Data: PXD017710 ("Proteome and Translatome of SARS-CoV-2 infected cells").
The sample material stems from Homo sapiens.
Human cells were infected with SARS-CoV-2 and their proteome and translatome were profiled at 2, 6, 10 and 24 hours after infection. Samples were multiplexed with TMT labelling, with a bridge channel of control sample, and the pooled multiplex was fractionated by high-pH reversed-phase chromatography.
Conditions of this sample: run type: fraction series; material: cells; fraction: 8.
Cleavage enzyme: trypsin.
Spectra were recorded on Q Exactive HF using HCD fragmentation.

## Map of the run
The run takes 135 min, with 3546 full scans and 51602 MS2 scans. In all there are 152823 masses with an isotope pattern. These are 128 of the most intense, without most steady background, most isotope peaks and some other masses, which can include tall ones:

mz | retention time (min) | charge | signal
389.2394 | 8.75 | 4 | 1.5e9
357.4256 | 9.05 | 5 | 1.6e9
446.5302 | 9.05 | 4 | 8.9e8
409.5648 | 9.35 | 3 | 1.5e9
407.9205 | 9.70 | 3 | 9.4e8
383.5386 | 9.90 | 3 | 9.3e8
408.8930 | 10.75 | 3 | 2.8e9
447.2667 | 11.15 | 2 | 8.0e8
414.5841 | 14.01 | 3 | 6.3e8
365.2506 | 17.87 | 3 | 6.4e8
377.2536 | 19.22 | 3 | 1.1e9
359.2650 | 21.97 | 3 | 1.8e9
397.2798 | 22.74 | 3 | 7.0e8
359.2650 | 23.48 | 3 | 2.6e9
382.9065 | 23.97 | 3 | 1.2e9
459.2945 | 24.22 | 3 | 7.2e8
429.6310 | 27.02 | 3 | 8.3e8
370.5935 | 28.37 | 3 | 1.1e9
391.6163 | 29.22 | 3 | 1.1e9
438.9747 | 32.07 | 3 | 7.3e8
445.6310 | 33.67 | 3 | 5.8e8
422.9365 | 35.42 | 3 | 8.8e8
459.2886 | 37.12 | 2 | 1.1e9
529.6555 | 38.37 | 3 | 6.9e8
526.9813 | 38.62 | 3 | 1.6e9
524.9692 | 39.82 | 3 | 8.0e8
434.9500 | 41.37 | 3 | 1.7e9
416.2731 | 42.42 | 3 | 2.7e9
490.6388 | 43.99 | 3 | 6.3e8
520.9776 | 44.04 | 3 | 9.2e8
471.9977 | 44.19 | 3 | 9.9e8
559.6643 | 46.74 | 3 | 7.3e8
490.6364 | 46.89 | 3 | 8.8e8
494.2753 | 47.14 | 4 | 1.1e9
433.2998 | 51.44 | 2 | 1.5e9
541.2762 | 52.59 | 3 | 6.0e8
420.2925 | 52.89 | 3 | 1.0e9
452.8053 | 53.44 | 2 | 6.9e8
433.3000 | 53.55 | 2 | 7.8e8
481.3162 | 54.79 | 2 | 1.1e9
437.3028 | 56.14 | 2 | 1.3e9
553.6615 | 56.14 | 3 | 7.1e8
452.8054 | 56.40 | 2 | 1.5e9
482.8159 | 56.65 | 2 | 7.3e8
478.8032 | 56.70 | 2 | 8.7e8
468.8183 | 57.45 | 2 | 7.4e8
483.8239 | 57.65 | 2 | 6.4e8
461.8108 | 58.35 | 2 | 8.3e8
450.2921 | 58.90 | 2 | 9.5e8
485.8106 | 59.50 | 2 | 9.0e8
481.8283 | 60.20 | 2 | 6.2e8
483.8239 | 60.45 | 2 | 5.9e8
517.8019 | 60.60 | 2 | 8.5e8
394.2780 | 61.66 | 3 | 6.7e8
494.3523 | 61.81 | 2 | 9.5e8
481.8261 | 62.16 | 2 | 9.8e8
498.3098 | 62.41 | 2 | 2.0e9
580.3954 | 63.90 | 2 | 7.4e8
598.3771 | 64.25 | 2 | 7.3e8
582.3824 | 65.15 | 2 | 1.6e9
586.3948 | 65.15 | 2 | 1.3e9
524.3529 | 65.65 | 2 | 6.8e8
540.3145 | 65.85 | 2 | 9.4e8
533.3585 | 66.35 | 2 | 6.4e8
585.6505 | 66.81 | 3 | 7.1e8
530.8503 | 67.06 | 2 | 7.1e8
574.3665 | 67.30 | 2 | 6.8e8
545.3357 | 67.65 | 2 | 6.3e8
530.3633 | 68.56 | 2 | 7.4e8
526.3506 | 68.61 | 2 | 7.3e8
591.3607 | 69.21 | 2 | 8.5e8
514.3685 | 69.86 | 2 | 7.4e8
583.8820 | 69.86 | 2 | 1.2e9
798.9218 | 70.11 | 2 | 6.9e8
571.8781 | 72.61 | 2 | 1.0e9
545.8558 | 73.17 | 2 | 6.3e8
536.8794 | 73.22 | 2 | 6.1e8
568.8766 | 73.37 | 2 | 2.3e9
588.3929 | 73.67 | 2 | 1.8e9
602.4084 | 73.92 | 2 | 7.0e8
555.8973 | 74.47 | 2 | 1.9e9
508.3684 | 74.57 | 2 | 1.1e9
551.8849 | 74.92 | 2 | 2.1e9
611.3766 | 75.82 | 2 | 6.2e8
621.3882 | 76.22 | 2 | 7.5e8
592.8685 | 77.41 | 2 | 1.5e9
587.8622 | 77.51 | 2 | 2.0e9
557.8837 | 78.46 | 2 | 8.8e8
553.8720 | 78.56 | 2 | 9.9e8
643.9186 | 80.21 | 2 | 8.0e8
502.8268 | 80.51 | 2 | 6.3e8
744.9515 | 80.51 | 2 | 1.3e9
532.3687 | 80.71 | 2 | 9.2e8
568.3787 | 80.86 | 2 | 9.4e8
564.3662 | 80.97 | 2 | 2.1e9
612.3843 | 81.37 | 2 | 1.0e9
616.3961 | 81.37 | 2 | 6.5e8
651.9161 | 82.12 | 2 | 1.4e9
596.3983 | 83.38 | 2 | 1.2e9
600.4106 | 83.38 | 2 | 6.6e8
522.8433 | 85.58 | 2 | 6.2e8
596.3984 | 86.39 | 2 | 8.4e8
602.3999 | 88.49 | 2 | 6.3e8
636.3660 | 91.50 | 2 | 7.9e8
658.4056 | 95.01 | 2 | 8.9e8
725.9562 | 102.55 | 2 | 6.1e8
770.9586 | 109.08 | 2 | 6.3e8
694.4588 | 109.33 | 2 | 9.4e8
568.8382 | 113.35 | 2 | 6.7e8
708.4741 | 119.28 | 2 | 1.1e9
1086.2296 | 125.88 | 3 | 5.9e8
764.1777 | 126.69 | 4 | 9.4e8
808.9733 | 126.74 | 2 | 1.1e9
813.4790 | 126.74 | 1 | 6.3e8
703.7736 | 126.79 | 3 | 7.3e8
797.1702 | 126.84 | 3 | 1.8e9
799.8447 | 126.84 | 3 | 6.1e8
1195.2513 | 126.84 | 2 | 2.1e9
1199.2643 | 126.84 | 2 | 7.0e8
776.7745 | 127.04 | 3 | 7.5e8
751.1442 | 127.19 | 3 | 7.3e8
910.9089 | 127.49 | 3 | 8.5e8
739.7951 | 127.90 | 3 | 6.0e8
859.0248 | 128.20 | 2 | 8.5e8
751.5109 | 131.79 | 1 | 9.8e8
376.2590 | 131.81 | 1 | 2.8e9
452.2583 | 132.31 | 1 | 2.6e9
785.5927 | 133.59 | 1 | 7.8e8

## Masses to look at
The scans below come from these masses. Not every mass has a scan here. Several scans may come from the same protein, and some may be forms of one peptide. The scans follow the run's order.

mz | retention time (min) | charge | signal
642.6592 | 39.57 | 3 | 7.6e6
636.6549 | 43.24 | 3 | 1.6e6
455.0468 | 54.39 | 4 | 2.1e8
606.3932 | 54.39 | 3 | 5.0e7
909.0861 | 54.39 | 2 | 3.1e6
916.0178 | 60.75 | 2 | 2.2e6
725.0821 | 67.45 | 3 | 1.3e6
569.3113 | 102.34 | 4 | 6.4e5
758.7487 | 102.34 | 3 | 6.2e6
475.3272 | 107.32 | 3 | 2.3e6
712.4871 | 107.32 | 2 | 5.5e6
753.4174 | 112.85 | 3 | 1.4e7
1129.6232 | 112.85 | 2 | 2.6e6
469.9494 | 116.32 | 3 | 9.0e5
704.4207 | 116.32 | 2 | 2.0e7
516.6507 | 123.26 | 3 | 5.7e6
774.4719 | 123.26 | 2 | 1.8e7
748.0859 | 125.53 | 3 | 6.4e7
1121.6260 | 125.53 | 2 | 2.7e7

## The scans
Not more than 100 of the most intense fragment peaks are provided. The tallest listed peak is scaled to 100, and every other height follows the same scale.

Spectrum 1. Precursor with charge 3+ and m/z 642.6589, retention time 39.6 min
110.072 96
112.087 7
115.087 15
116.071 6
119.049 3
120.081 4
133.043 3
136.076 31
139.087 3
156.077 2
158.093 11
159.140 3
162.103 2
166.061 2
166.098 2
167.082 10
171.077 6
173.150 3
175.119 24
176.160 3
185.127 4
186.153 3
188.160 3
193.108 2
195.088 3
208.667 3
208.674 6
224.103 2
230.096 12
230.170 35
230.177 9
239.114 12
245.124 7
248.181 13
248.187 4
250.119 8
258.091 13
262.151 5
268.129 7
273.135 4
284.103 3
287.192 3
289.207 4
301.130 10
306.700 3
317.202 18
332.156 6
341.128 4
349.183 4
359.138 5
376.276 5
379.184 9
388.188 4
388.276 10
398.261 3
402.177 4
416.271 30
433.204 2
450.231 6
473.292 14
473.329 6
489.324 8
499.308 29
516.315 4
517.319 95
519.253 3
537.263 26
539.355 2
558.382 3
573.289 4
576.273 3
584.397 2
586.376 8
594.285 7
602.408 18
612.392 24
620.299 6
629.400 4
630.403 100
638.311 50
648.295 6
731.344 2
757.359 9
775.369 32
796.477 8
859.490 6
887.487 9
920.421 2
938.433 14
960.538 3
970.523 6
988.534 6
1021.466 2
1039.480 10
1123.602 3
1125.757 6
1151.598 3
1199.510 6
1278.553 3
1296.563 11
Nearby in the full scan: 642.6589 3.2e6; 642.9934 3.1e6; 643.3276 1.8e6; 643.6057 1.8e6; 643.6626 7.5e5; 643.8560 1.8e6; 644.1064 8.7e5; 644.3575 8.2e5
Top candidate: [TMT6plex]-SVTLPC[Carbamidomethyl]TYHTSTSSR
How sure: confident, 99%
Not ruled out: nothing close
Annotated peaks: 175.119 [y1]; 262.151 [y2]; 349.183 [y3]; 450.231 [y4]; 537.263 [y5]; 638.311 [y6]; 775.369 [y7]; 388.188 [y7(2+)]; 938.433 [y8]; 1039.480 [y9]; 1199.510 [y10]; 1296.563 [y11]; 317.202 [b1]; 416.271 [b2]; 517.319 [b3]; 630.403 [b4]; 887.487 [b6]; 988.534 [b7]; 1151.598 [b8]; 158.093 [y1-17]; 245.124 [y2-17]; 332.156 [y3-17]; 433.204 [y4-17]; 519.253 [y5-18]; 620.299 [y6-18]; 757.359 [y7-18]; 379.184 [y7-18(2+)]; 920.421 [y8-18]; 1021.466 [y9-18]; 1278.553 [y11-18]; 398.261 [b2-18]; 499.308 [b3-18]; 612.392 [b4-18]; 970.523 [b7-18]; 289.207 [a1]; 388.276 [a2]; 489.324 [a3]; 602.408 [a4]; 859.490 [a6]; 960.538 [a7]; 1123.602 [a8]; 230.096 [PC[Carbamidomethyl]-28 internal]; 239.114 [HT internal]; 258.091 [PC[Carbamidomethyl] internal]; 273.135 [YH-28 internal]; 301.130 [YH internal]; 341.128 [PC[Carbamidomethyl]T-18 internal]; 359.138 [PC[Carbamidomethyl]T internal]; 402.177 [TYH internal]; 110.072 [immonium H]; 112.087 [immonium R-17]; 133.043 [immonium C(cam)]; 136.076 [immonium Y]; 230.170 [whole tag]

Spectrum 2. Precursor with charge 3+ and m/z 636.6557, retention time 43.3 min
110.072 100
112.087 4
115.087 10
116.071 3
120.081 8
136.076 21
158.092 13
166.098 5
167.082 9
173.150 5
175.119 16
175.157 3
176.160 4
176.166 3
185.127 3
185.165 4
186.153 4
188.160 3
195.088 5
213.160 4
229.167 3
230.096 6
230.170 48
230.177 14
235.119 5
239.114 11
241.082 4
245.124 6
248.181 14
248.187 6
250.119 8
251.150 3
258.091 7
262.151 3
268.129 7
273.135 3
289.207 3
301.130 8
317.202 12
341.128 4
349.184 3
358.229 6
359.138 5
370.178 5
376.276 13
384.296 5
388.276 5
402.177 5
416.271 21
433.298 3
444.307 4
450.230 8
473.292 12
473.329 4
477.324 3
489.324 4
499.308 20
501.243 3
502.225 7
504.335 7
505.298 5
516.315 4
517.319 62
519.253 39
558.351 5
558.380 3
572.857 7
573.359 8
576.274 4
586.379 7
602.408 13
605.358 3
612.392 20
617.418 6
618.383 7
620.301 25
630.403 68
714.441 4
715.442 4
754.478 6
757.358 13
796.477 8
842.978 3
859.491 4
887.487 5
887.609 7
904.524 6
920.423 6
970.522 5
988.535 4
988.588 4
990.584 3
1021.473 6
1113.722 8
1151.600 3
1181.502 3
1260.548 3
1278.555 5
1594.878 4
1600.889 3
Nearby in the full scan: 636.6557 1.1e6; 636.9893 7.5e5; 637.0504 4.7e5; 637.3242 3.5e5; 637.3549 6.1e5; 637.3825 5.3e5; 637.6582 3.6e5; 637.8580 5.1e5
Compared with scan 1, this peptide measures about 18.01 Da lighter. Recurring here: scan 1's b4, b6, b7, b8, y1, y2, y3 and y4. Moved by the same mass: scan 1's y5 to 519.253, y6 to 620.301, y7 to 757.358, y8 to 920.423, y9 to 1021.473.
Top candidate: [TMT6plex]-SVTLPC[Carbamidomethyl]TYHTS[Dehydrated]TSSR
How sure: probable, 90%
Not ruled out: nothing close
Annotated peaks: 175.119 [y1]; 262.151 [y2]; 349.184 [y3]; 450.230 [y4]; 519.253 [y5]; 620.301 [y6]; 757.358 [y7]; 920.423 [y8]; 1021.473 [y9]; 1181.502 [y10]; 1278.555 [y11]; 317.202 [b1]; 416.271 [b2]; 517.319 [b3]; 630.403 [b4]; 887.487 [b6]; 988.535 [b7]; 1151.600 [b8]; 158.092 [y1-17]; 245.124 [y2-17]; 501.243 [y5-18]; 502.225 [y5-17]; 370.178 [y7-18(2+)]; 1260.548 [y11-18]; 499.308 [b3-18]; 612.392 [b4-18]; 970.522 [b7-18]; 289.207 [a1]; 388.276 [a2]; 489.324 [a3]; 602.408 [a4]; 859.491 [a6]; 230.096 [PC[Carbamidomethyl]-28 internal]; 239.114 [HT internal]; 258.091 [PC[Carbamidomethyl] internal]; 273.135 [YH-28 internal]; 301.130 [YH internal]; 341.128 [PC[Carbamidomethyl]T-18 internal]; 359.138 [PC[Carbamidomethyl]T internal]; 402.177 [TYH internal]; 110.072 [immonium H]; 112.087 [immonium R-17]; 136.076 [immonium Y]; 230.170 [whole tag]

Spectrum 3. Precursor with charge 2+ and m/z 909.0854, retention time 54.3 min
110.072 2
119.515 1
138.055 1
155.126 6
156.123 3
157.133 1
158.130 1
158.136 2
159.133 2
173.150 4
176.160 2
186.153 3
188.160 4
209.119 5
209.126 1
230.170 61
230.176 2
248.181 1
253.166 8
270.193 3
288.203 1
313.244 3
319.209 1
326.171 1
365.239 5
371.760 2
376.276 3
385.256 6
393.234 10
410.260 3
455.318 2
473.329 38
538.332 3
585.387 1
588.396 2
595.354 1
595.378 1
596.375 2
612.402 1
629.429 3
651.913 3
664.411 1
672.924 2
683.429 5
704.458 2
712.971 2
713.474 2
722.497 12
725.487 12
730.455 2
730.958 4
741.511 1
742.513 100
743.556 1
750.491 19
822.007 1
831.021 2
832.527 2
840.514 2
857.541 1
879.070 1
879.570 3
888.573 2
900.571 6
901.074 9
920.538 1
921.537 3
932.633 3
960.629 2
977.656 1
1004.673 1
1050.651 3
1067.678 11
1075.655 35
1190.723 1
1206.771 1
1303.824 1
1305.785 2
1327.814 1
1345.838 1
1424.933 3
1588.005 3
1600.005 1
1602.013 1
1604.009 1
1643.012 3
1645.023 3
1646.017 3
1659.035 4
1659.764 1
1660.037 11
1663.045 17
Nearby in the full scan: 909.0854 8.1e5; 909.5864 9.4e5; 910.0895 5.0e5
Top candidate: [TMT6plex]-YK[TMT6plex]PLDLRPK[TMT6plex]
How sure: confident, 99%
Not ruled out: nothing close
Annotated peaks: 376.276 [y1]; 473.329 [y2]; 629.429 [y3]; 742.513 [y4]; 371.760 [y4(2+)]; 857.541 [y5]; 1067.678 [y7]; 1424.933 [y8]; 712.971 [y8(2+)]; 393.234 [b1]; 750.491 [b2]; 960.629 [b4]; 1075.655 [b5]; 538.332 [b5(2+)]; 672.924 [b7(2+)]; 455.318 [y2-18]; 612.402 [y3-17]; 725.487 [y4-17]; 840.514 [y5-17]; 1050.651 [y7-17]; 704.458 [y8-17(2+)]; 1327.814 [b7-17]; 664.411 [b7-17(2+)]; 365.239 [a1]; 722.497 [a2]; 932.633 [a4]; 900.571 [p-17(2+)]; 270.193 [LR internal]; 326.171 [PLD internal]; 595.354 [PLDLR internal]; 683.429 [K[TMT6plex]PLD internal]; 230.170 [whole tag]; 713.474 [y8(2+) M+1]; 901.074 [p-17(2+) M+1]

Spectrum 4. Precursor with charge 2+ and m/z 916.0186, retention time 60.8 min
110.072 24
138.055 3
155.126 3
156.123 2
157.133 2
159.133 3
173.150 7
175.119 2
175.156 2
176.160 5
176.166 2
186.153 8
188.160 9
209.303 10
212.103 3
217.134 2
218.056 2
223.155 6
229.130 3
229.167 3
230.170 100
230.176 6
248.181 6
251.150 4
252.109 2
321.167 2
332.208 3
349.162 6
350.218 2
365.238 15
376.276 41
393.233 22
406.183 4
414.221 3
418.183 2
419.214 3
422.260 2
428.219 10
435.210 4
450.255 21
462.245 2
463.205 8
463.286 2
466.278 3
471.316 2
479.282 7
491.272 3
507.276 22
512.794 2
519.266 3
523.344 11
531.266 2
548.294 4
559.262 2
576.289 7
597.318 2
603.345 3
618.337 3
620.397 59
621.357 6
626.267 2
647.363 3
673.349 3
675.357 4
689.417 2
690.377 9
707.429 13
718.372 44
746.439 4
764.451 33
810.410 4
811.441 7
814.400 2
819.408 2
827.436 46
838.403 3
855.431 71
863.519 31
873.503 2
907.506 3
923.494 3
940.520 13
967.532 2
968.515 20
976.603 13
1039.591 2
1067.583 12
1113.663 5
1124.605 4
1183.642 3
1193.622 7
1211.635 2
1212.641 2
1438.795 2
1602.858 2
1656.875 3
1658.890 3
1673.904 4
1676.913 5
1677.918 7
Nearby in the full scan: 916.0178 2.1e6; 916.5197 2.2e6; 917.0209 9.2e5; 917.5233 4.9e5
Top candidate: [TMT6plex]-YGGPNHIVGSPFK[TMT6plex]
How sure: confident, 99%
Not ruled out: nothing close
Annotated peaks: 376.276 [y1]; 523.344 [y2]; 620.397 [y3]; 707.429 [y4]; 764.451 [y5]; 863.519 [y6]; 976.603 [y7]; 1113.663 [y8]; 1438.795 [y12]; 393.233 [b1]; 450.255 [b2]; 507.276 [b3]; 718.372 [b5]; 855.431 [b6]; 428.219 [b6(2+)]; 968.515 [b7]; 1067.583 [b8]; 1124.605 [b9]; 1211.635 [b10]; 689.417 [y4-18]; 746.439 [y5-18]; 838.403 [b6-17]; 419.214 [b6-18(2+)]; 1193.622 [b10-18]; 597.318 [b10-18(2+)]; 365.238 [a1]; 422.260 [a2]; 479.282 [a3]; 690.377 [a5]; 827.436 [a6]; 940.520 [a7]; 1039.591 [a8]; 1183.642 [a10]; 907.506 [p-17(2+)]; 212.103 [PN internal]; 223.155 [HI-28 internal]; 251.150 [HI internal]; 252.109 [NH internal]; 349.162 [PNH internal]; 350.218 [HIV internal]; 406.183 [GPNH internal]; 462.245 [PNHI internal]; 618.337 [PNHIVG internal]; 110.072 [immonium H]; 230.170 [whole tag]; 1212.641 [b10 M+1]

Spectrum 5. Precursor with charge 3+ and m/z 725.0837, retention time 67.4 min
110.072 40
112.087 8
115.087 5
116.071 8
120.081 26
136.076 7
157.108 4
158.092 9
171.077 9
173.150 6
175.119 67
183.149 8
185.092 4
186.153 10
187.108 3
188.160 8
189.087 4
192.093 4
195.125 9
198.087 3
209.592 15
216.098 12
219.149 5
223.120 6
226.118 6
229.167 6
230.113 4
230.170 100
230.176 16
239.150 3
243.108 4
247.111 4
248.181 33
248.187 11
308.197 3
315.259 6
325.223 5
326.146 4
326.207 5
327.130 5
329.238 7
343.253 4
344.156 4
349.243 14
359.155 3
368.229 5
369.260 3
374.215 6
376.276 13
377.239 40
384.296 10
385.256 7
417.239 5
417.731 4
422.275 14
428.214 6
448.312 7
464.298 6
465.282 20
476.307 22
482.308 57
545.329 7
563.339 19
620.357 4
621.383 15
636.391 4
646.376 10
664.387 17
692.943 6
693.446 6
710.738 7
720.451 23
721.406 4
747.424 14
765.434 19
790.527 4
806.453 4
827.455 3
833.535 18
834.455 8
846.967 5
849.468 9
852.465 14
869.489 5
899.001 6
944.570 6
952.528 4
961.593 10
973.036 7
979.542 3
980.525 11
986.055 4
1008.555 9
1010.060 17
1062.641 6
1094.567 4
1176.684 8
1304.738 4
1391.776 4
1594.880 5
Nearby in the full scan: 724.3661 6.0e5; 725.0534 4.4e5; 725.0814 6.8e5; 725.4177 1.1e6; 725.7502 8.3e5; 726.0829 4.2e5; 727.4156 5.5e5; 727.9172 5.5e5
Top candidate: [TMT6plex]-FVSTTSQNTQLVRPPIR
How sure: confident, 99%
Not ruled out: nothing close
Annotated peaks: 175.119 [y1]; 385.256 [y3]; 482.308 [y4]; 849.468 [y15(2+)]; 899.001 [y16(2+)]; 377.239 [b1]; 476.307 [b2]; 563.339 [b3]; 664.387 [b4]; 765.434 [b5]; 852.465 [b6]; 980.525 [b7]; 1094.567 [b8]; 157.108 [y1-18]; 158.092 [y1-17]; 368.229 [y3-17]; 464.298 [y4-18]; 465.282 [y4-17]; 621.383 [y5-17]; 720.451 [y6-17]; 833.535 [y7-17]; 961.593 [y8-17]; 1062.641 [y9-17]; 1176.684 [y10-17]; 1304.738 [y11-17]; 1391.776 [y12-17]; 545.329 [b3-18]; 646.376 [b4-18]; 747.424 [b5-18]; 834.455 [b6-18]; 349.243 [a1]; 448.312 [a2]; 636.391 [a4]; 952.528 [a7]; 171.077 [ST-18 internal]; 187.108 [VS internal]; 189.087 [ST internal]; 198.087 [SQ-18 internal]; 216.098 [SQ internal]; 230.113 [TQ internal]; 243.108 [QN internal]; 308.197 [PPI internal]; 326.146 [QNT-18 internal]; 344.156 [QNT internal]; 369.260 [LVR internal]; 112.087 [immonium R-17]; 120.081 [immonium F]; 230.170 [whole tag]

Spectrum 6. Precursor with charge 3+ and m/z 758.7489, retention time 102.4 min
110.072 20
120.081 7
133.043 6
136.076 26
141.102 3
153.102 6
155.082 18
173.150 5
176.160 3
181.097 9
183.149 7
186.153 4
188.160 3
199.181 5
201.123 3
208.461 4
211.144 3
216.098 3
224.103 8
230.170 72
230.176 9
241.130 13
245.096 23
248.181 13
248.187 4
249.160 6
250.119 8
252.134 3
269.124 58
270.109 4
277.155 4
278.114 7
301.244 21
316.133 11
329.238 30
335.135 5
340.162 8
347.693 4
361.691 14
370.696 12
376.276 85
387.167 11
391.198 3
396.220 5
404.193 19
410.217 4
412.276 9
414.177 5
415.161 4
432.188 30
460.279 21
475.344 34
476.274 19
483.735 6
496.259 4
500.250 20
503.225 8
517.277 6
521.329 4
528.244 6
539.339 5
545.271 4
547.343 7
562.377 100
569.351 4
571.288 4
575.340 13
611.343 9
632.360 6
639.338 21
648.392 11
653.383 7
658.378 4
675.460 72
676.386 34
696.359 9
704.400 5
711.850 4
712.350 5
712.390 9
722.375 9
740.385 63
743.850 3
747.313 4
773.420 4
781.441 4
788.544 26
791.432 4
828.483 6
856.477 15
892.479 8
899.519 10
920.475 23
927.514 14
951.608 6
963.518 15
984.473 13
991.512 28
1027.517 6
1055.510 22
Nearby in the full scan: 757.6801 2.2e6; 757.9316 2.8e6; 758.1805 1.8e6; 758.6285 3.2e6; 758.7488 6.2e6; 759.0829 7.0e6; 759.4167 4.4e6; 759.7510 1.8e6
Top candidate: [TMT6plex]-VM[Oxidation]YTPM[Oxidation]APGNYLISVK[TMT6plex]
How sure: confident, 99%
Not ruled out: nothing close
Annotated peaks: 376.276 [y1]; 475.344 [y2]; 562.377 [y3]; 675.460 [y4]; 788.544 [y5]; 951.608 [y6]; 329.238 [b1]; 476.274 [b2]; 639.338 [b3]; 740.385 [b4]; 984.473 [b6]; 1055.510 [b7]; 412.276 [b2-64]; 575.340 [b3-64]; 676.386 [b4-64]; 722.375 [b4-18]; 920.475 [b6-64]; 991.512 [b7-64]; 301.244 [a1]; 611.343 [a3]; 712.390 [a4]; 1027.517 [a7]; 155.082 [PG internal]; 201.123 [IS internal]; 245.096 [PM[Oxidation] internal]; 249.160 [YL-28 internal]; 250.119 [NY-28 internal]; 269.124 [PGN internal]; 277.155 [YL internal]; 278.114 [NY internal]; 316.133 [PM[Oxidation]A internal]; 335.135 [GNY internal]; 340.162 [APGN internal]; 391.198 [NYL internal]; 432.188 [PGNY internal]; 545.271 [PGNYL internal]; 136.076 [immonium Y]; 230.170 [whole tag]

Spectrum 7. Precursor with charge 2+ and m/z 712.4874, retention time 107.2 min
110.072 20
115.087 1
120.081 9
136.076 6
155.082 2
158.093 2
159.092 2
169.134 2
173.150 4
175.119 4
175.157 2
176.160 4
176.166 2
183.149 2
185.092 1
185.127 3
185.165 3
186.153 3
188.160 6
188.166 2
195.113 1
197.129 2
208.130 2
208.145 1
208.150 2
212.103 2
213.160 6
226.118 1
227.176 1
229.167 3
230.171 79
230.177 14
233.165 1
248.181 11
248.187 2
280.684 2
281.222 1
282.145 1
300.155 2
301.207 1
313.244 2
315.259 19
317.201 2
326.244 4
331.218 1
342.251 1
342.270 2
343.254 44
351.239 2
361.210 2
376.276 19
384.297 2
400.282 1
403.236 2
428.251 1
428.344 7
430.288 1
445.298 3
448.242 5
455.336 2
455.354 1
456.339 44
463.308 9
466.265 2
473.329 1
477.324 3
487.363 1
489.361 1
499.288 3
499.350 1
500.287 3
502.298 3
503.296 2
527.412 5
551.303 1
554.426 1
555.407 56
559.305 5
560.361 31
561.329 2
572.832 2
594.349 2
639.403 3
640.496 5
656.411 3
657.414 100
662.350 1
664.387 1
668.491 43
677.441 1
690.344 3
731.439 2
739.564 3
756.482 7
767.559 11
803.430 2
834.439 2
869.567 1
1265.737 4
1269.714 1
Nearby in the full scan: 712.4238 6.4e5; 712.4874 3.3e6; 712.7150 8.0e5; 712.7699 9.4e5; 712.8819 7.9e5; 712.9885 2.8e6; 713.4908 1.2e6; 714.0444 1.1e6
Top candidate: [TMT6plex]-LLVLVPPSK[TMT6plex]
How sure: probable, 90%
Not ruled out: [TMT6plex]-LIVLVPPSK[TMT6plex] (unlikely, 10%)
Annotated peaks, taking the likeliest candidate: 376.276 [y1]; 463.308 [y2]; 560.361 [y3]; 657.414 [y4]; 756.482 [y5]; 869.567 [y6]; 343.254 [b1]; 456.339 [b2]; 555.407 [b3]; 668.491 [b4]; 767.559 [b5]; 445.298 [y2-18]; 639.403 [y4-18]; 315.259 [a1]; 428.344 [a2]; 527.412 [a3]; 640.496 [a4]; 739.564 [a5]; 169.134 [VP-28 internal]; 185.092 [PS internal]; 185.165 [LV-28 internal]; 195.113 [PP internal]; 197.129 [VP internal]; 213.160 [LV internal]; 282.145 [PPS internal]; 326.244 [LVL internal]; 230.171 [whole tag]

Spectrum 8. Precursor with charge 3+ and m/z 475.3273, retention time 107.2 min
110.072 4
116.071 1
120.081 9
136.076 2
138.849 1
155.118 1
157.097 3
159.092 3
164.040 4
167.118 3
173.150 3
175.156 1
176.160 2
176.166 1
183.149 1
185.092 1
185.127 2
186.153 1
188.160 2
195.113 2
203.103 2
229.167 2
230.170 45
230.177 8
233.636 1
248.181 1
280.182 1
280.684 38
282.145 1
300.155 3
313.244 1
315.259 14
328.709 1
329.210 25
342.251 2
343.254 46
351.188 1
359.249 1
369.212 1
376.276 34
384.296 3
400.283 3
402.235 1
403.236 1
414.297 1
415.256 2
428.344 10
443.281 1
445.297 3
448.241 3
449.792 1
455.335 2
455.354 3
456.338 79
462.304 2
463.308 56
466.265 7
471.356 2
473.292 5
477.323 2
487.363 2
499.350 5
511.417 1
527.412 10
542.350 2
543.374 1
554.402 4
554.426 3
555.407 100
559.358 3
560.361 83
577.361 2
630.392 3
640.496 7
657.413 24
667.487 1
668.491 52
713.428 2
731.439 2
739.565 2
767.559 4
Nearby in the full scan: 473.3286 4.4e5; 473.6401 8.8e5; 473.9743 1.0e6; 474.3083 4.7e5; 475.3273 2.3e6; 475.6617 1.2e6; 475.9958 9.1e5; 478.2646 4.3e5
Same neutral mass as scan 7, in a different charge state and at about the same time. Recurring here: scan 7's b2, b3, b4, b5, y1, y2, y3 and y4.
Top candidate: [TMT6plex]-LLVLVPPSK[TMT6plex]
How sure: probable, 90%
Not ruled out: [TMT6plex]-LIVLVPPSK[TMT6plex] (unlikely, 10%)
Annotated peaks, taking the likeliest candidate: 376.276 [y1]; 463.308 [y2]; 560.361 [y3]; 280.684 [y3(2+)]; 657.413 [y4]; 329.210 [y4(2+)]; 343.254 [b1]; 456.338 [b2]; 555.407 [b3]; 668.491 [b4]; 767.559 [b5]; 359.249 [y1-17]; 445.297 [y2-18]; 542.350 [y3-18]; 315.259 [a1]; 428.344 [a2]; 527.412 [a3]; 640.496 [a4]; 739.565 [a5]; 157.097 [PS-28 internal]; 167.118 [PP-28 internal]; 185.092 [PS internal]; 195.113 [PP internal]; 282.145 [PPS internal]; 230.170 [whole tag]

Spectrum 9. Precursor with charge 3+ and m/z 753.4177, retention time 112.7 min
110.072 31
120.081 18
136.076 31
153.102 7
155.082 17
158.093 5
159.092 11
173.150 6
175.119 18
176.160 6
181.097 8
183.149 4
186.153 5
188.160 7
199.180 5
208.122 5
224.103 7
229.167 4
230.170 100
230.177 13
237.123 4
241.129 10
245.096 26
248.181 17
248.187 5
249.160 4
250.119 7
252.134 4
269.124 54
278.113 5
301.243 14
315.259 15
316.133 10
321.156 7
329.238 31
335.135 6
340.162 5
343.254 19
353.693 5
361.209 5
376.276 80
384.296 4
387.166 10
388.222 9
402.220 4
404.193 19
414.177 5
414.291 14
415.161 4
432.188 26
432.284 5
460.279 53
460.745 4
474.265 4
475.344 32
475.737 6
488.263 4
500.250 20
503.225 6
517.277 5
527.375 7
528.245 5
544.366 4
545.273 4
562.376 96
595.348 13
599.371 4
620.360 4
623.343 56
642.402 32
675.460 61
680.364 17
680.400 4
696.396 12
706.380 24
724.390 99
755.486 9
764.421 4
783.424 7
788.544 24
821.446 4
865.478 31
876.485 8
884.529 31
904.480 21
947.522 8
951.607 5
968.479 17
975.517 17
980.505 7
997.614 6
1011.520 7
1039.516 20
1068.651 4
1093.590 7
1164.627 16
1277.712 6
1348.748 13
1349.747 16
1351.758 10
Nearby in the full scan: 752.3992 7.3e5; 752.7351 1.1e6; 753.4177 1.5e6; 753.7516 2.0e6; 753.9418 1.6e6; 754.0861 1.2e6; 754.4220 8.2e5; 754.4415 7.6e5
Against scan 6, this peptide measures about 15.99 Da lighter. Shared peaks include scan 6's b1, y1, y2, y3, y4, y5 and y6. Moved by the same mass: scan 6's b2 to 460.279, b3 to 623.343, b4 to 724.390, b6 to 968.479, b7 to 1039.516.
Top candidate: [TMT6plex]-VMYTPM[Oxidation]APGNYLISVK[TMT6plex]
How sure: confident, 99%
Not ruled out: nothing close
Annotated peaks: 376.276 [y1]; 475.344 [y2]; 562.376 [y3]; 675.460 [y4]; 788.544 [y5]; 951.607 [y6]; 329.238 [b1]; 460.279 [b2]; 623.343 [b3]; 724.390 [b4]; 821.446 [b5]; 968.479 [b6]; 1039.516 [b7]; 544.366 [y3-18]; 706.380 [b4-18]; 904.480 [b6-64]; 975.517 [b7-64]; 301.243 [a1]; 432.284 [a2]; 595.348 [a3]; 696.396 [a4]; 1011.520 [a7]; 155.082 [PG internal]; 245.096 [PM[Oxidation] internal]; 250.119 [NY-28 internal]; 269.124 [PGN internal]; 278.113 [NY internal]; 316.133 [PM[Oxidation]A internal]; 335.135 [GNY internal]; 340.162 [APGN internal]; 432.188 [PGNY internal]; 545.273 [PGNYL internal]; 136.076 [immonium Y]; 230.170 [whole tag]

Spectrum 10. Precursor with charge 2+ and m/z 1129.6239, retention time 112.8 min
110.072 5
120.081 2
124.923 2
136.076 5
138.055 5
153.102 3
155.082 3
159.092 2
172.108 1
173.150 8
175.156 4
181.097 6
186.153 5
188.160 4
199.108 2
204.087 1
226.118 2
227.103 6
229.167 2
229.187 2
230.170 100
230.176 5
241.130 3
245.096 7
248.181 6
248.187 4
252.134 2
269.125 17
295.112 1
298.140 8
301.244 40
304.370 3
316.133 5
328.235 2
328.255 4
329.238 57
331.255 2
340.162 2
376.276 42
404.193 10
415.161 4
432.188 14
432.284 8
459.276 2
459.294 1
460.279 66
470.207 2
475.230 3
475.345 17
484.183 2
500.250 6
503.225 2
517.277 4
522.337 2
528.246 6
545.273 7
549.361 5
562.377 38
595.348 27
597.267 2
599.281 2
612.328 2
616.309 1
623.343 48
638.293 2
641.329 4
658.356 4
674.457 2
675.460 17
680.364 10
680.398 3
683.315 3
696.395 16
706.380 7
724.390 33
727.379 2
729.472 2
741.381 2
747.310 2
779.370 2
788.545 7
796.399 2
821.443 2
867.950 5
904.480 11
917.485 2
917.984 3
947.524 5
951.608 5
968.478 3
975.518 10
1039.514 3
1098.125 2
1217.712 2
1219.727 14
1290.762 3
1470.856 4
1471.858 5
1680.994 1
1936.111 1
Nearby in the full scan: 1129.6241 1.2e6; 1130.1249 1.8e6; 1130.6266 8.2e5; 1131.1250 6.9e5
The same neutral mass as scan 9, at another charge and at about the same time. The peaks in common include scan 9's b6, b7, y1, y2, y3, y4, y5 and y6.
Top candidate: [TMT6plex]-VMYTPM[Oxidation]APGNYLISVK[TMT6plex]
How sure: confident, 99%
Not ruled out: nothing close
Annotated peaks: 376.276 [y1]; 475.345 [y2]; 562.377 [y3]; 675.460 [y4]; 788.545 [y5]; 951.608 [y6]; 1219.727 [y9]; 1290.762 [y10]; 329.238 [b1]; 460.279 [b2]; 623.343 [b3]; 724.390 [b4]; 821.443 [b5]; 968.478 [b6]; 1039.514 [b7]; 1470.856 [y12-64]; 706.380 [b4-18]; 904.480 [b6-64]; 975.518 [b7-64]; 301.244 [a1]; 432.284 [a2]; 595.348 [a3]; 696.395 [a4]; 155.082 [PG internal]; 181.097 [TP-18 internal]; 199.108 [TP internal]; 226.118 [APG internal]; 245.096 [PM[Oxidation] internal]; 269.125 [PGN internal]; 295.112 [MY internal]; 316.133 [PM[Oxidation]A internal]; 340.162 [APGN internal]; 432.188 [PGNY internal]; 470.207 [PM[Oxidation]APG internal]; 545.273 [PGNYL internal]; 658.356 [PGNYLI internal]; 136.076 [immonium Y]; 230.170 [whole tag]; 1471.858 [y12-64 M+1]

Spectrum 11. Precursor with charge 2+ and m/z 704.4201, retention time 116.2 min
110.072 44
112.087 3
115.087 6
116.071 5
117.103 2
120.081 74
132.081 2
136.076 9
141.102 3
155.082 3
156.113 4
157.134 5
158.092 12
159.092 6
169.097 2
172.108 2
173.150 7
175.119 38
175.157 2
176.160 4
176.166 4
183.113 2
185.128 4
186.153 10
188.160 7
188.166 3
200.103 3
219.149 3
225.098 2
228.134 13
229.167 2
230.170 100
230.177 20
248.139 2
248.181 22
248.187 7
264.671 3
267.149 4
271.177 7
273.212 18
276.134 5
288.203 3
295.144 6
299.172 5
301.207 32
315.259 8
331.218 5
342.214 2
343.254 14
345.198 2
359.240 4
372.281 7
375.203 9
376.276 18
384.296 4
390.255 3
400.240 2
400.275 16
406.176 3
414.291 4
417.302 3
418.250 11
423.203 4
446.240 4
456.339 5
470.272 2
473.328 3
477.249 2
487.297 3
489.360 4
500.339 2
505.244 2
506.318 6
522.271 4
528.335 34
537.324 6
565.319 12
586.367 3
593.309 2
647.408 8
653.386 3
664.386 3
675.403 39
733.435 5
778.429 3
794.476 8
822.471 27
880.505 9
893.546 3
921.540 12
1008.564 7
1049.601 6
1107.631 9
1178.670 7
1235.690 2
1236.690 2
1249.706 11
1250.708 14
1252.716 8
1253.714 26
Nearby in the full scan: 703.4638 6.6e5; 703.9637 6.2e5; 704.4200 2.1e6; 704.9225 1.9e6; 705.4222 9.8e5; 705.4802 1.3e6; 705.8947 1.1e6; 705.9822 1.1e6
Top candidate: [TMT6plex]-AVQFFVQALR
How sure: confident, 99%
Not ruled out: nothing close
Annotated peaks: 175.119 [y1]; 288.203 [y2]; 359.240 [y3]; 487.297 [y4]; 586.367 [y5]; 733.435 [y6]; 880.505 [y7]; 1008.564 [y8]; 1107.631 [y9]; 301.207 [b1]; 400.275 [b2]; 528.335 [b3]; 675.403 [b4]; 822.471 [b5]; 921.540 [b6]; 1049.601 [b7]; 158.092 [y1-17]; 271.177 [y2-17]; 342.214 [y3-17]; 470.272 [y4-17]; 273.212 [a1]; 372.281 [a2]; 500.339 [a3]; 647.408 [a4]; 794.476 [a5]; 893.546 [a6]; 299.172 [VQA internal]; 375.203 [VQF internal]; 423.203 [QFF internal]; 446.240 [FVQA internal]; 522.271 [VQFF internal]; 112.087 [immonium R-17]; 120.081 [immonium F]; 230.170 [whole tag]

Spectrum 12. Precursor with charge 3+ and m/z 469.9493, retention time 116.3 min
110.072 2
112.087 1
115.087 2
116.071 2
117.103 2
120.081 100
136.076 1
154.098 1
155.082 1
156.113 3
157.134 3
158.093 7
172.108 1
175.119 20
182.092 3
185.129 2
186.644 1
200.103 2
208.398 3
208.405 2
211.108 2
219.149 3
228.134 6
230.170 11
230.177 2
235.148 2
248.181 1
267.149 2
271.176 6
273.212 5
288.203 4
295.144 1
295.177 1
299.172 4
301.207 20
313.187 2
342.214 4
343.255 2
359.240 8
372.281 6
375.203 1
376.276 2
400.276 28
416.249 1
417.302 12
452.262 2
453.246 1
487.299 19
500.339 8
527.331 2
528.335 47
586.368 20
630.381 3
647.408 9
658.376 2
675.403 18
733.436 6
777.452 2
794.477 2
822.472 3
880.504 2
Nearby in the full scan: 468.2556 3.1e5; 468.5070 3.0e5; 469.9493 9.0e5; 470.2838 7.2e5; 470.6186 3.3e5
Same neutral mass as scan 11, in a different charge state and at about the same time. Recurring here: that scan's b5, y1, y2, y3, y4, y5, y6 and y7.
Top candidate: [TMT6plex]-AVQFFVQALR
How sure: confident, 99%
Not ruled out: nothing close
Annotated peaks: 175.119 [y1]; 288.203 [y2]; 359.240 [y3]; 487.299 [y4]; 586.368 [y5]; 733.436 [y6]; 880.504 [y7]; 301.207 [b1]; 400.276 [b2]; 528.335 [b3]; 675.403 [b4]; 822.472 [b5]; 158.093 [y1-17]; 271.176 [y2-17]; 342.214 [y3-17]; 658.376 [b4-17]; 273.212 [a1]; 372.281 [a2]; 500.339 [a3]; 647.408 [a4]; 794.477 [a5]; 157.134 [AL-28 internal]; 172.108 [QA-28 internal]; 185.129 [AL internal]; 200.103 [QA internal]; 228.134 [VQ internal]; 267.149 [FF-28 internal]; 295.144 [FF internal]; 299.172 [VQA internal]; 313.187 [QAL internal]; 375.203 [VQF internal]; 112.087 [immonium R-17]; 120.081 [immonium F]; 230.170 [whole tag]

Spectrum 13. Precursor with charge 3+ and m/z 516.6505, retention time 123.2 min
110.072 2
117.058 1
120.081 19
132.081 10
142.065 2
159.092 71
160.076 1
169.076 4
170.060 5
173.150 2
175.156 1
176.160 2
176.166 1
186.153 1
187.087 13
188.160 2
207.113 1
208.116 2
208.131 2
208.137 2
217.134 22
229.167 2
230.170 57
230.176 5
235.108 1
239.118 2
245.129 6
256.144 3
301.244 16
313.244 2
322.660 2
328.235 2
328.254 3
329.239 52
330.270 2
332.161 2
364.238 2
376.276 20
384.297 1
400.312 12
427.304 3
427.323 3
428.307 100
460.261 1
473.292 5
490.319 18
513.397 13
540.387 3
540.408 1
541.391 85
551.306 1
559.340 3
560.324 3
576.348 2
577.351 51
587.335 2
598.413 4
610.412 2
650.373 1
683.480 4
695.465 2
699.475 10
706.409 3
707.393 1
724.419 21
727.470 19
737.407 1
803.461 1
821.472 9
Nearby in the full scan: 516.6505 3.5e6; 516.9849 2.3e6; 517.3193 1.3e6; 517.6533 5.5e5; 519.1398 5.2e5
Top candidate: [TMT6plex]-VVIWPFSNK[TMT6plex]
How sure: confident, 99%
Not ruled out: nothing close
Annotated peaks: 376.276 [y1]; 490.319 [y2]; 577.351 [y3]; 724.419 [y4]; 821.472 [y5]; 329.239 [b1]; 428.307 [b2]; 541.391 [b3]; 727.470 [b4]; 473.292 [y2-17]; 559.340 [y3-18]; 560.324 [y3-17]; 706.409 [y4-18]; 707.393 [y4-17]; 803.461 [y5-18]; 301.244 [a1]; 400.312 [a2]; 513.397 [a3]; 699.475 [a4]; 207.113 [FS-28 internal]; 217.134 [PF-28 internal]; 235.108 [FS internal]; 245.129 [PF internal]; 332.161 [PFS internal]; 120.081 [immonium F]; 159.092 [immonium W]; 230.170 [whole tag]

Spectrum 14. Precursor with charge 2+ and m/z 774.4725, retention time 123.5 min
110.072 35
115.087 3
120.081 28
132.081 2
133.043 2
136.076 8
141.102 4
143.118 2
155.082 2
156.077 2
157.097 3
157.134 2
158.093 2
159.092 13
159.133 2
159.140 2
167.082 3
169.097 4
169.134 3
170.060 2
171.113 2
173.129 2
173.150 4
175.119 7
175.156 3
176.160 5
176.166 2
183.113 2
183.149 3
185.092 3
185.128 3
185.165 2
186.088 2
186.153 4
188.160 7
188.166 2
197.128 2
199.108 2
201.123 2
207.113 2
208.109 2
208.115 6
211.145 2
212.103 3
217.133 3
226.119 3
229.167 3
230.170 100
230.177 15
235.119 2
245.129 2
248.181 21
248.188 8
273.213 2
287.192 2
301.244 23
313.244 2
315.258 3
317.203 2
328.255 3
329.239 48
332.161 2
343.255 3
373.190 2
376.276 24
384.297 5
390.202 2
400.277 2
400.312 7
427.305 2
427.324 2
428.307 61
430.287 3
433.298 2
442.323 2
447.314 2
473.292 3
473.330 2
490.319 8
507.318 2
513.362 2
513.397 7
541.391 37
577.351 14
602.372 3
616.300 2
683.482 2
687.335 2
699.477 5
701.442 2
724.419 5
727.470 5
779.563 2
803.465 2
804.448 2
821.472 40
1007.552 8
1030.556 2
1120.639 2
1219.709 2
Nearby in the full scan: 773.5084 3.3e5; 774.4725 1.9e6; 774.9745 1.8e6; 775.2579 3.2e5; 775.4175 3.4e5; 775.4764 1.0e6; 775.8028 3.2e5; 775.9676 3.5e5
Same neutral mass as scan 13, at another charge and at about the same time. Recurring here: scan 13's b2, b3, b4, y1, y2, y3, y4 and y5.
Top candidate: [TMT6plex]-VVIWPFSNK[TMT6plex]
How sure: confident, 99%
Not ruled out: nothing close
Annotated peaks: 376.276 [y1]; 490.319 [y2]; 577.351 [y3]; 724.419 [y4]; 821.472 [y5]; 1007.552 [y6]; 1120.639 [y7]; 1219.709 [y8]; 329.239 [b1]; 428.307 [b2]; 541.391 [b3]; 727.470 [b4]; 473.292 [y2-17]; 803.465 [y5-18]; 804.448 [y5-17]; 301.244 [a1]; 400.312 [a2]; 513.397 [a3]; 699.477 [a4]; 217.133 [PF-28 internal]; 245.129 [PF internal]; 332.161 [PFS internal]; 120.081 [immonium F]; 159.092 [immonium W]; 230.170 [whole tag]

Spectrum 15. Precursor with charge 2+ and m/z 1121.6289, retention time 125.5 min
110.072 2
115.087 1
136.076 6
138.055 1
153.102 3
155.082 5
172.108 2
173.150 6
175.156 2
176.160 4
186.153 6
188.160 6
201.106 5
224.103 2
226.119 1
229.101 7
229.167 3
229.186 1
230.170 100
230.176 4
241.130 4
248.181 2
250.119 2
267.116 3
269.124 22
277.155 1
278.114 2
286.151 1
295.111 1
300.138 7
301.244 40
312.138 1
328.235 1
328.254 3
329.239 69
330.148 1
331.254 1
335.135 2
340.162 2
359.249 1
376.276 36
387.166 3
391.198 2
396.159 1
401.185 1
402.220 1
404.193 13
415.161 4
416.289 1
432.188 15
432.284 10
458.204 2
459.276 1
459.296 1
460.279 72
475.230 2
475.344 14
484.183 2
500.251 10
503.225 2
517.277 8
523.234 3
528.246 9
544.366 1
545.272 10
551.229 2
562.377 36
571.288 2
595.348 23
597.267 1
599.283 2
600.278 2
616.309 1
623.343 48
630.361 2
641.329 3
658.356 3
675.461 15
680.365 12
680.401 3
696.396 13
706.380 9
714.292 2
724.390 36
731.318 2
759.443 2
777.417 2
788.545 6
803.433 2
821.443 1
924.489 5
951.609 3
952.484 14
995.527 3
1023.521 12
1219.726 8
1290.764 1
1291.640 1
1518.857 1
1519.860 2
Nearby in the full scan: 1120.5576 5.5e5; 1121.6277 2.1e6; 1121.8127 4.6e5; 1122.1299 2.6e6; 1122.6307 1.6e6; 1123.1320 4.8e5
Against scan 9, this peptide measures about 15.99 Da lighter. Recurring here: scan 9's b4, b5, y1, y2, y3, y4, y5 and y6. Moved by the same mass: that scan's b6 to 952.484, b7 to 1023.521.
Top candidate: [TMT6plex]-VMYTPMAPGNYLISVK[TMT6plex]
How sure: confident, 99%
Not ruled out: nothing close
Annotated peaks: 376.276 [y1]; 475.344 [y2]; 562.377 [y3]; 675.461 [y4]; 788.545 [y5]; 951.609 [y6]; 1219.726 [y9]; 1290.764 [y10]; 1518.857 [y12]; 329.239 [b1]; 460.279 [b2]; 623.343 [b3]; 724.390 [b4]; 821.443 [b5]; 952.484 [b6]; 1023.521 [b7]; 1291.640 [b10]; 359.249 [y1-17]; 544.366 [y3-18]; 706.380 [b4-18]; 803.433 [b5-18]; 301.244 [a1]; 432.284 [a2]; 595.348 [a3]; 696.396 [a4]; 924.489 [a6]; 995.527 [a7]; 155.082 [PG internal]; 201.106 [PM-28 internal]; 226.119 [APG internal]; 229.101 [PM internal]; 250.119 [NY-28 internal]; 267.116 [MY-28 internal]; 269.124 [PGN internal]; 277.155 [YL internal]; 278.114 [NY internal]; 295.111 [MY internal]; 300.138 [PMA internal]; 312.138 [TPM-18 internal]; 330.148 [TPM internal]; 335.135 [GNY internal]; 340.162 [APGN internal]; 391.198 [NYL internal]; 396.159 [MYT internal]; 401.185 [TPMA internal]; 432.188 [PGNY internal]; 545.272 [PGNYL internal]; 658.356 [PGNYLI internal]; 136.076 [immonium Y]; 230.170 [whole tag]; 1519.860 [y12 M+1]

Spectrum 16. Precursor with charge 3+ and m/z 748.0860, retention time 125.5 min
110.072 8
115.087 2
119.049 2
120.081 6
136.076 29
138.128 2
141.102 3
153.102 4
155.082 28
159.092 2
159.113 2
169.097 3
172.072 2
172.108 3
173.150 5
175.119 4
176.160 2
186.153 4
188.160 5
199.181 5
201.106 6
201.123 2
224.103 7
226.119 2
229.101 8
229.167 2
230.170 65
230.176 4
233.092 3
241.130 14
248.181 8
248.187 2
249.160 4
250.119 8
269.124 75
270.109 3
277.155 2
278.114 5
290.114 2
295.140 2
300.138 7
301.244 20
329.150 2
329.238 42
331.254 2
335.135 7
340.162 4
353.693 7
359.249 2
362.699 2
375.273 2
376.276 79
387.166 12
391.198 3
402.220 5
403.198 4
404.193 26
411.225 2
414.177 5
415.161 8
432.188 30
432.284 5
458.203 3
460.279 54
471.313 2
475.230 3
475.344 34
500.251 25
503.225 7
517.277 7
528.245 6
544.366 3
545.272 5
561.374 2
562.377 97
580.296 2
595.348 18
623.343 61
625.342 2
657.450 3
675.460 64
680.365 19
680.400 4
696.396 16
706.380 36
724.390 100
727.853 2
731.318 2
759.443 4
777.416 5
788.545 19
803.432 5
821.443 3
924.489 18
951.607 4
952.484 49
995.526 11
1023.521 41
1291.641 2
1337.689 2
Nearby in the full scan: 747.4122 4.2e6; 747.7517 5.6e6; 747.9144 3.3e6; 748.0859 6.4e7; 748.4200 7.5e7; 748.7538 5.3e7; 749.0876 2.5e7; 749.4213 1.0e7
The same neutral mass as scan 15, in a different charge state and at about the same time. Recurring here: that scan's b7, b10, y1, y2, y3, y4, y5 and y6.
Top candidate: [TMT6plex]-VMYTPMAPGNYLISVK[TMT6plex]
How sure: confident, 99%
Not ruled out: nothing close
Annotated peaks: 376.276 [y1]; 475.344 [y2]; 562.377 [y3]; 675.460 [y4]; 788.545 [y5]; 951.607 [y6]; 329.238 [b1]; 460.279 [b2]; 623.343 [b3]; 724.390 [b4]; 821.443 [b5]; 952.484 [b6]; 1023.521 [b7]; 1291.641 [b10]; 359.249 [y1-17]; 544.366 [y3-18]; 657.450 [y4-18]; 706.380 [b4-18]; 803.432 [b5-18]; 301.244 [a1]; 432.284 [a2]; 595.348 [a3]; 696.396 [a4]; 924.489 [a6]; 995.526 [a7]; 141.102 [AP-28 internal]; 155.082 [PG internal]; 169.097 [AP internal]; 172.072 [GN internal]; 201.106 [PM-28 internal]; 201.123 [IS internal]; 226.119 [APG internal]; 229.101 [PM internal]; 249.160 [YL-28 internal]; 250.119 [NY-28 internal]; 269.124 [PGN internal]; 277.155 [YL internal]; 278.114 [NY internal]; 300.138 [PMA internal]; 335.135 [GNY internal]; 340.162 [APGN internal]; 391.198 [NYL internal]; 432.188 [PGNY internal]; 545.272 [PGNYL internal]; 136.076 [immonium Y]; 230.170 [whole tag]

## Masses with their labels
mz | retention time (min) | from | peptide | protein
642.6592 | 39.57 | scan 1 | [TMT6plex]-SVTLPC[Carbamidomethyl]TYHTSTSSR | GPA33
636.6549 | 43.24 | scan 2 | [TMT6plex]-SVTLPC[Carbamidomethyl]TYHTS[Dehydrated]TSSR | GPA33
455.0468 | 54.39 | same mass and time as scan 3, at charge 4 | [TMT6plex]-YK[TMT6plex]PLDLRPK[TMT6plex] | RPL35
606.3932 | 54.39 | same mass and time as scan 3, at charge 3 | [TMT6plex]-YK[TMT6plex]PLDLRPK[TMT6plex] | RPL35
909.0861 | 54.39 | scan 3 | [TMT6plex]-YK[TMT6plex]PLDLRPK[TMT6plex] | RPL35
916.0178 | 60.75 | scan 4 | [TMT6plex]-YGGPNHIVGSPFK[TMT6plex] | FLNB
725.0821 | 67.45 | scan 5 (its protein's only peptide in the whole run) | [TMT6plex]-FVSTTSQNTQLVRPPIR | CKAP2 (rests on one peptide)
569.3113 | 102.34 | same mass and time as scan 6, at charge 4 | [TMT6plex]-VM[Oxidation]YTPM[Oxidation]APGNYLISVK[TMT6plex] | FLNB
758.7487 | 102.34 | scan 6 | [TMT6plex]-VM[Oxidation]YTPM[Oxidation]APGNYLISVK[TMT6plex] | FLNB
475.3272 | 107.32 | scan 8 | [TMT6plex]-LLVLVPPSK[TMT6plex] | GPA33 (or a close relative)
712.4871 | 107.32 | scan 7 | [TMT6plex]-LLVLVPPSK[TMT6plex] | GPA33 (or a close relative)
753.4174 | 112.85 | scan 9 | [TMT6plex]-VMYTPM[Oxidation]APGNYLISVK[TMT6plex] | FLNB
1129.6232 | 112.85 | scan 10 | [TMT6plex]-VMYTPM[Oxidation]APGNYLISVK[TMT6plex] | FLNB
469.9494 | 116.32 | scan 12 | [TMT6plex]-AVQFFVQALR | DNAJC7
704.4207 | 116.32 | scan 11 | [TMT6plex]-AVQFFVQALR | DNAJC7
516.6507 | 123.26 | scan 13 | [TMT6plex]-VVIWPFSNK[TMT6plex] | GPA33
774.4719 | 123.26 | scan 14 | [TMT6plex]-VVIWPFSNK[TMT6plex] | GPA33
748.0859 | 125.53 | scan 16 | [TMT6plex]-VMYTPMAPGNYLISVK[TMT6plex] | FLNB
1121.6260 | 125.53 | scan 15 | [TMT6plex]-VMYTPMAPGNYLISVK[TMT6plex] | FLNB

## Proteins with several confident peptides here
- Scans 1, 2, 7, 8, 13 and 14: 3 peptides of Cell surface A33 antigen (GPA33, Q99795). These scans cover residues 38-52, 69-77 and 135-143 of its 319 residues. 1 of the peptides could also come from a close relative.
- Scans 4, 6, 9, 10, 15 and 16: 2 peptides of Filamin-B (FLNB, O75369). These scans cover residues 2440-2468 of its 2602 residues.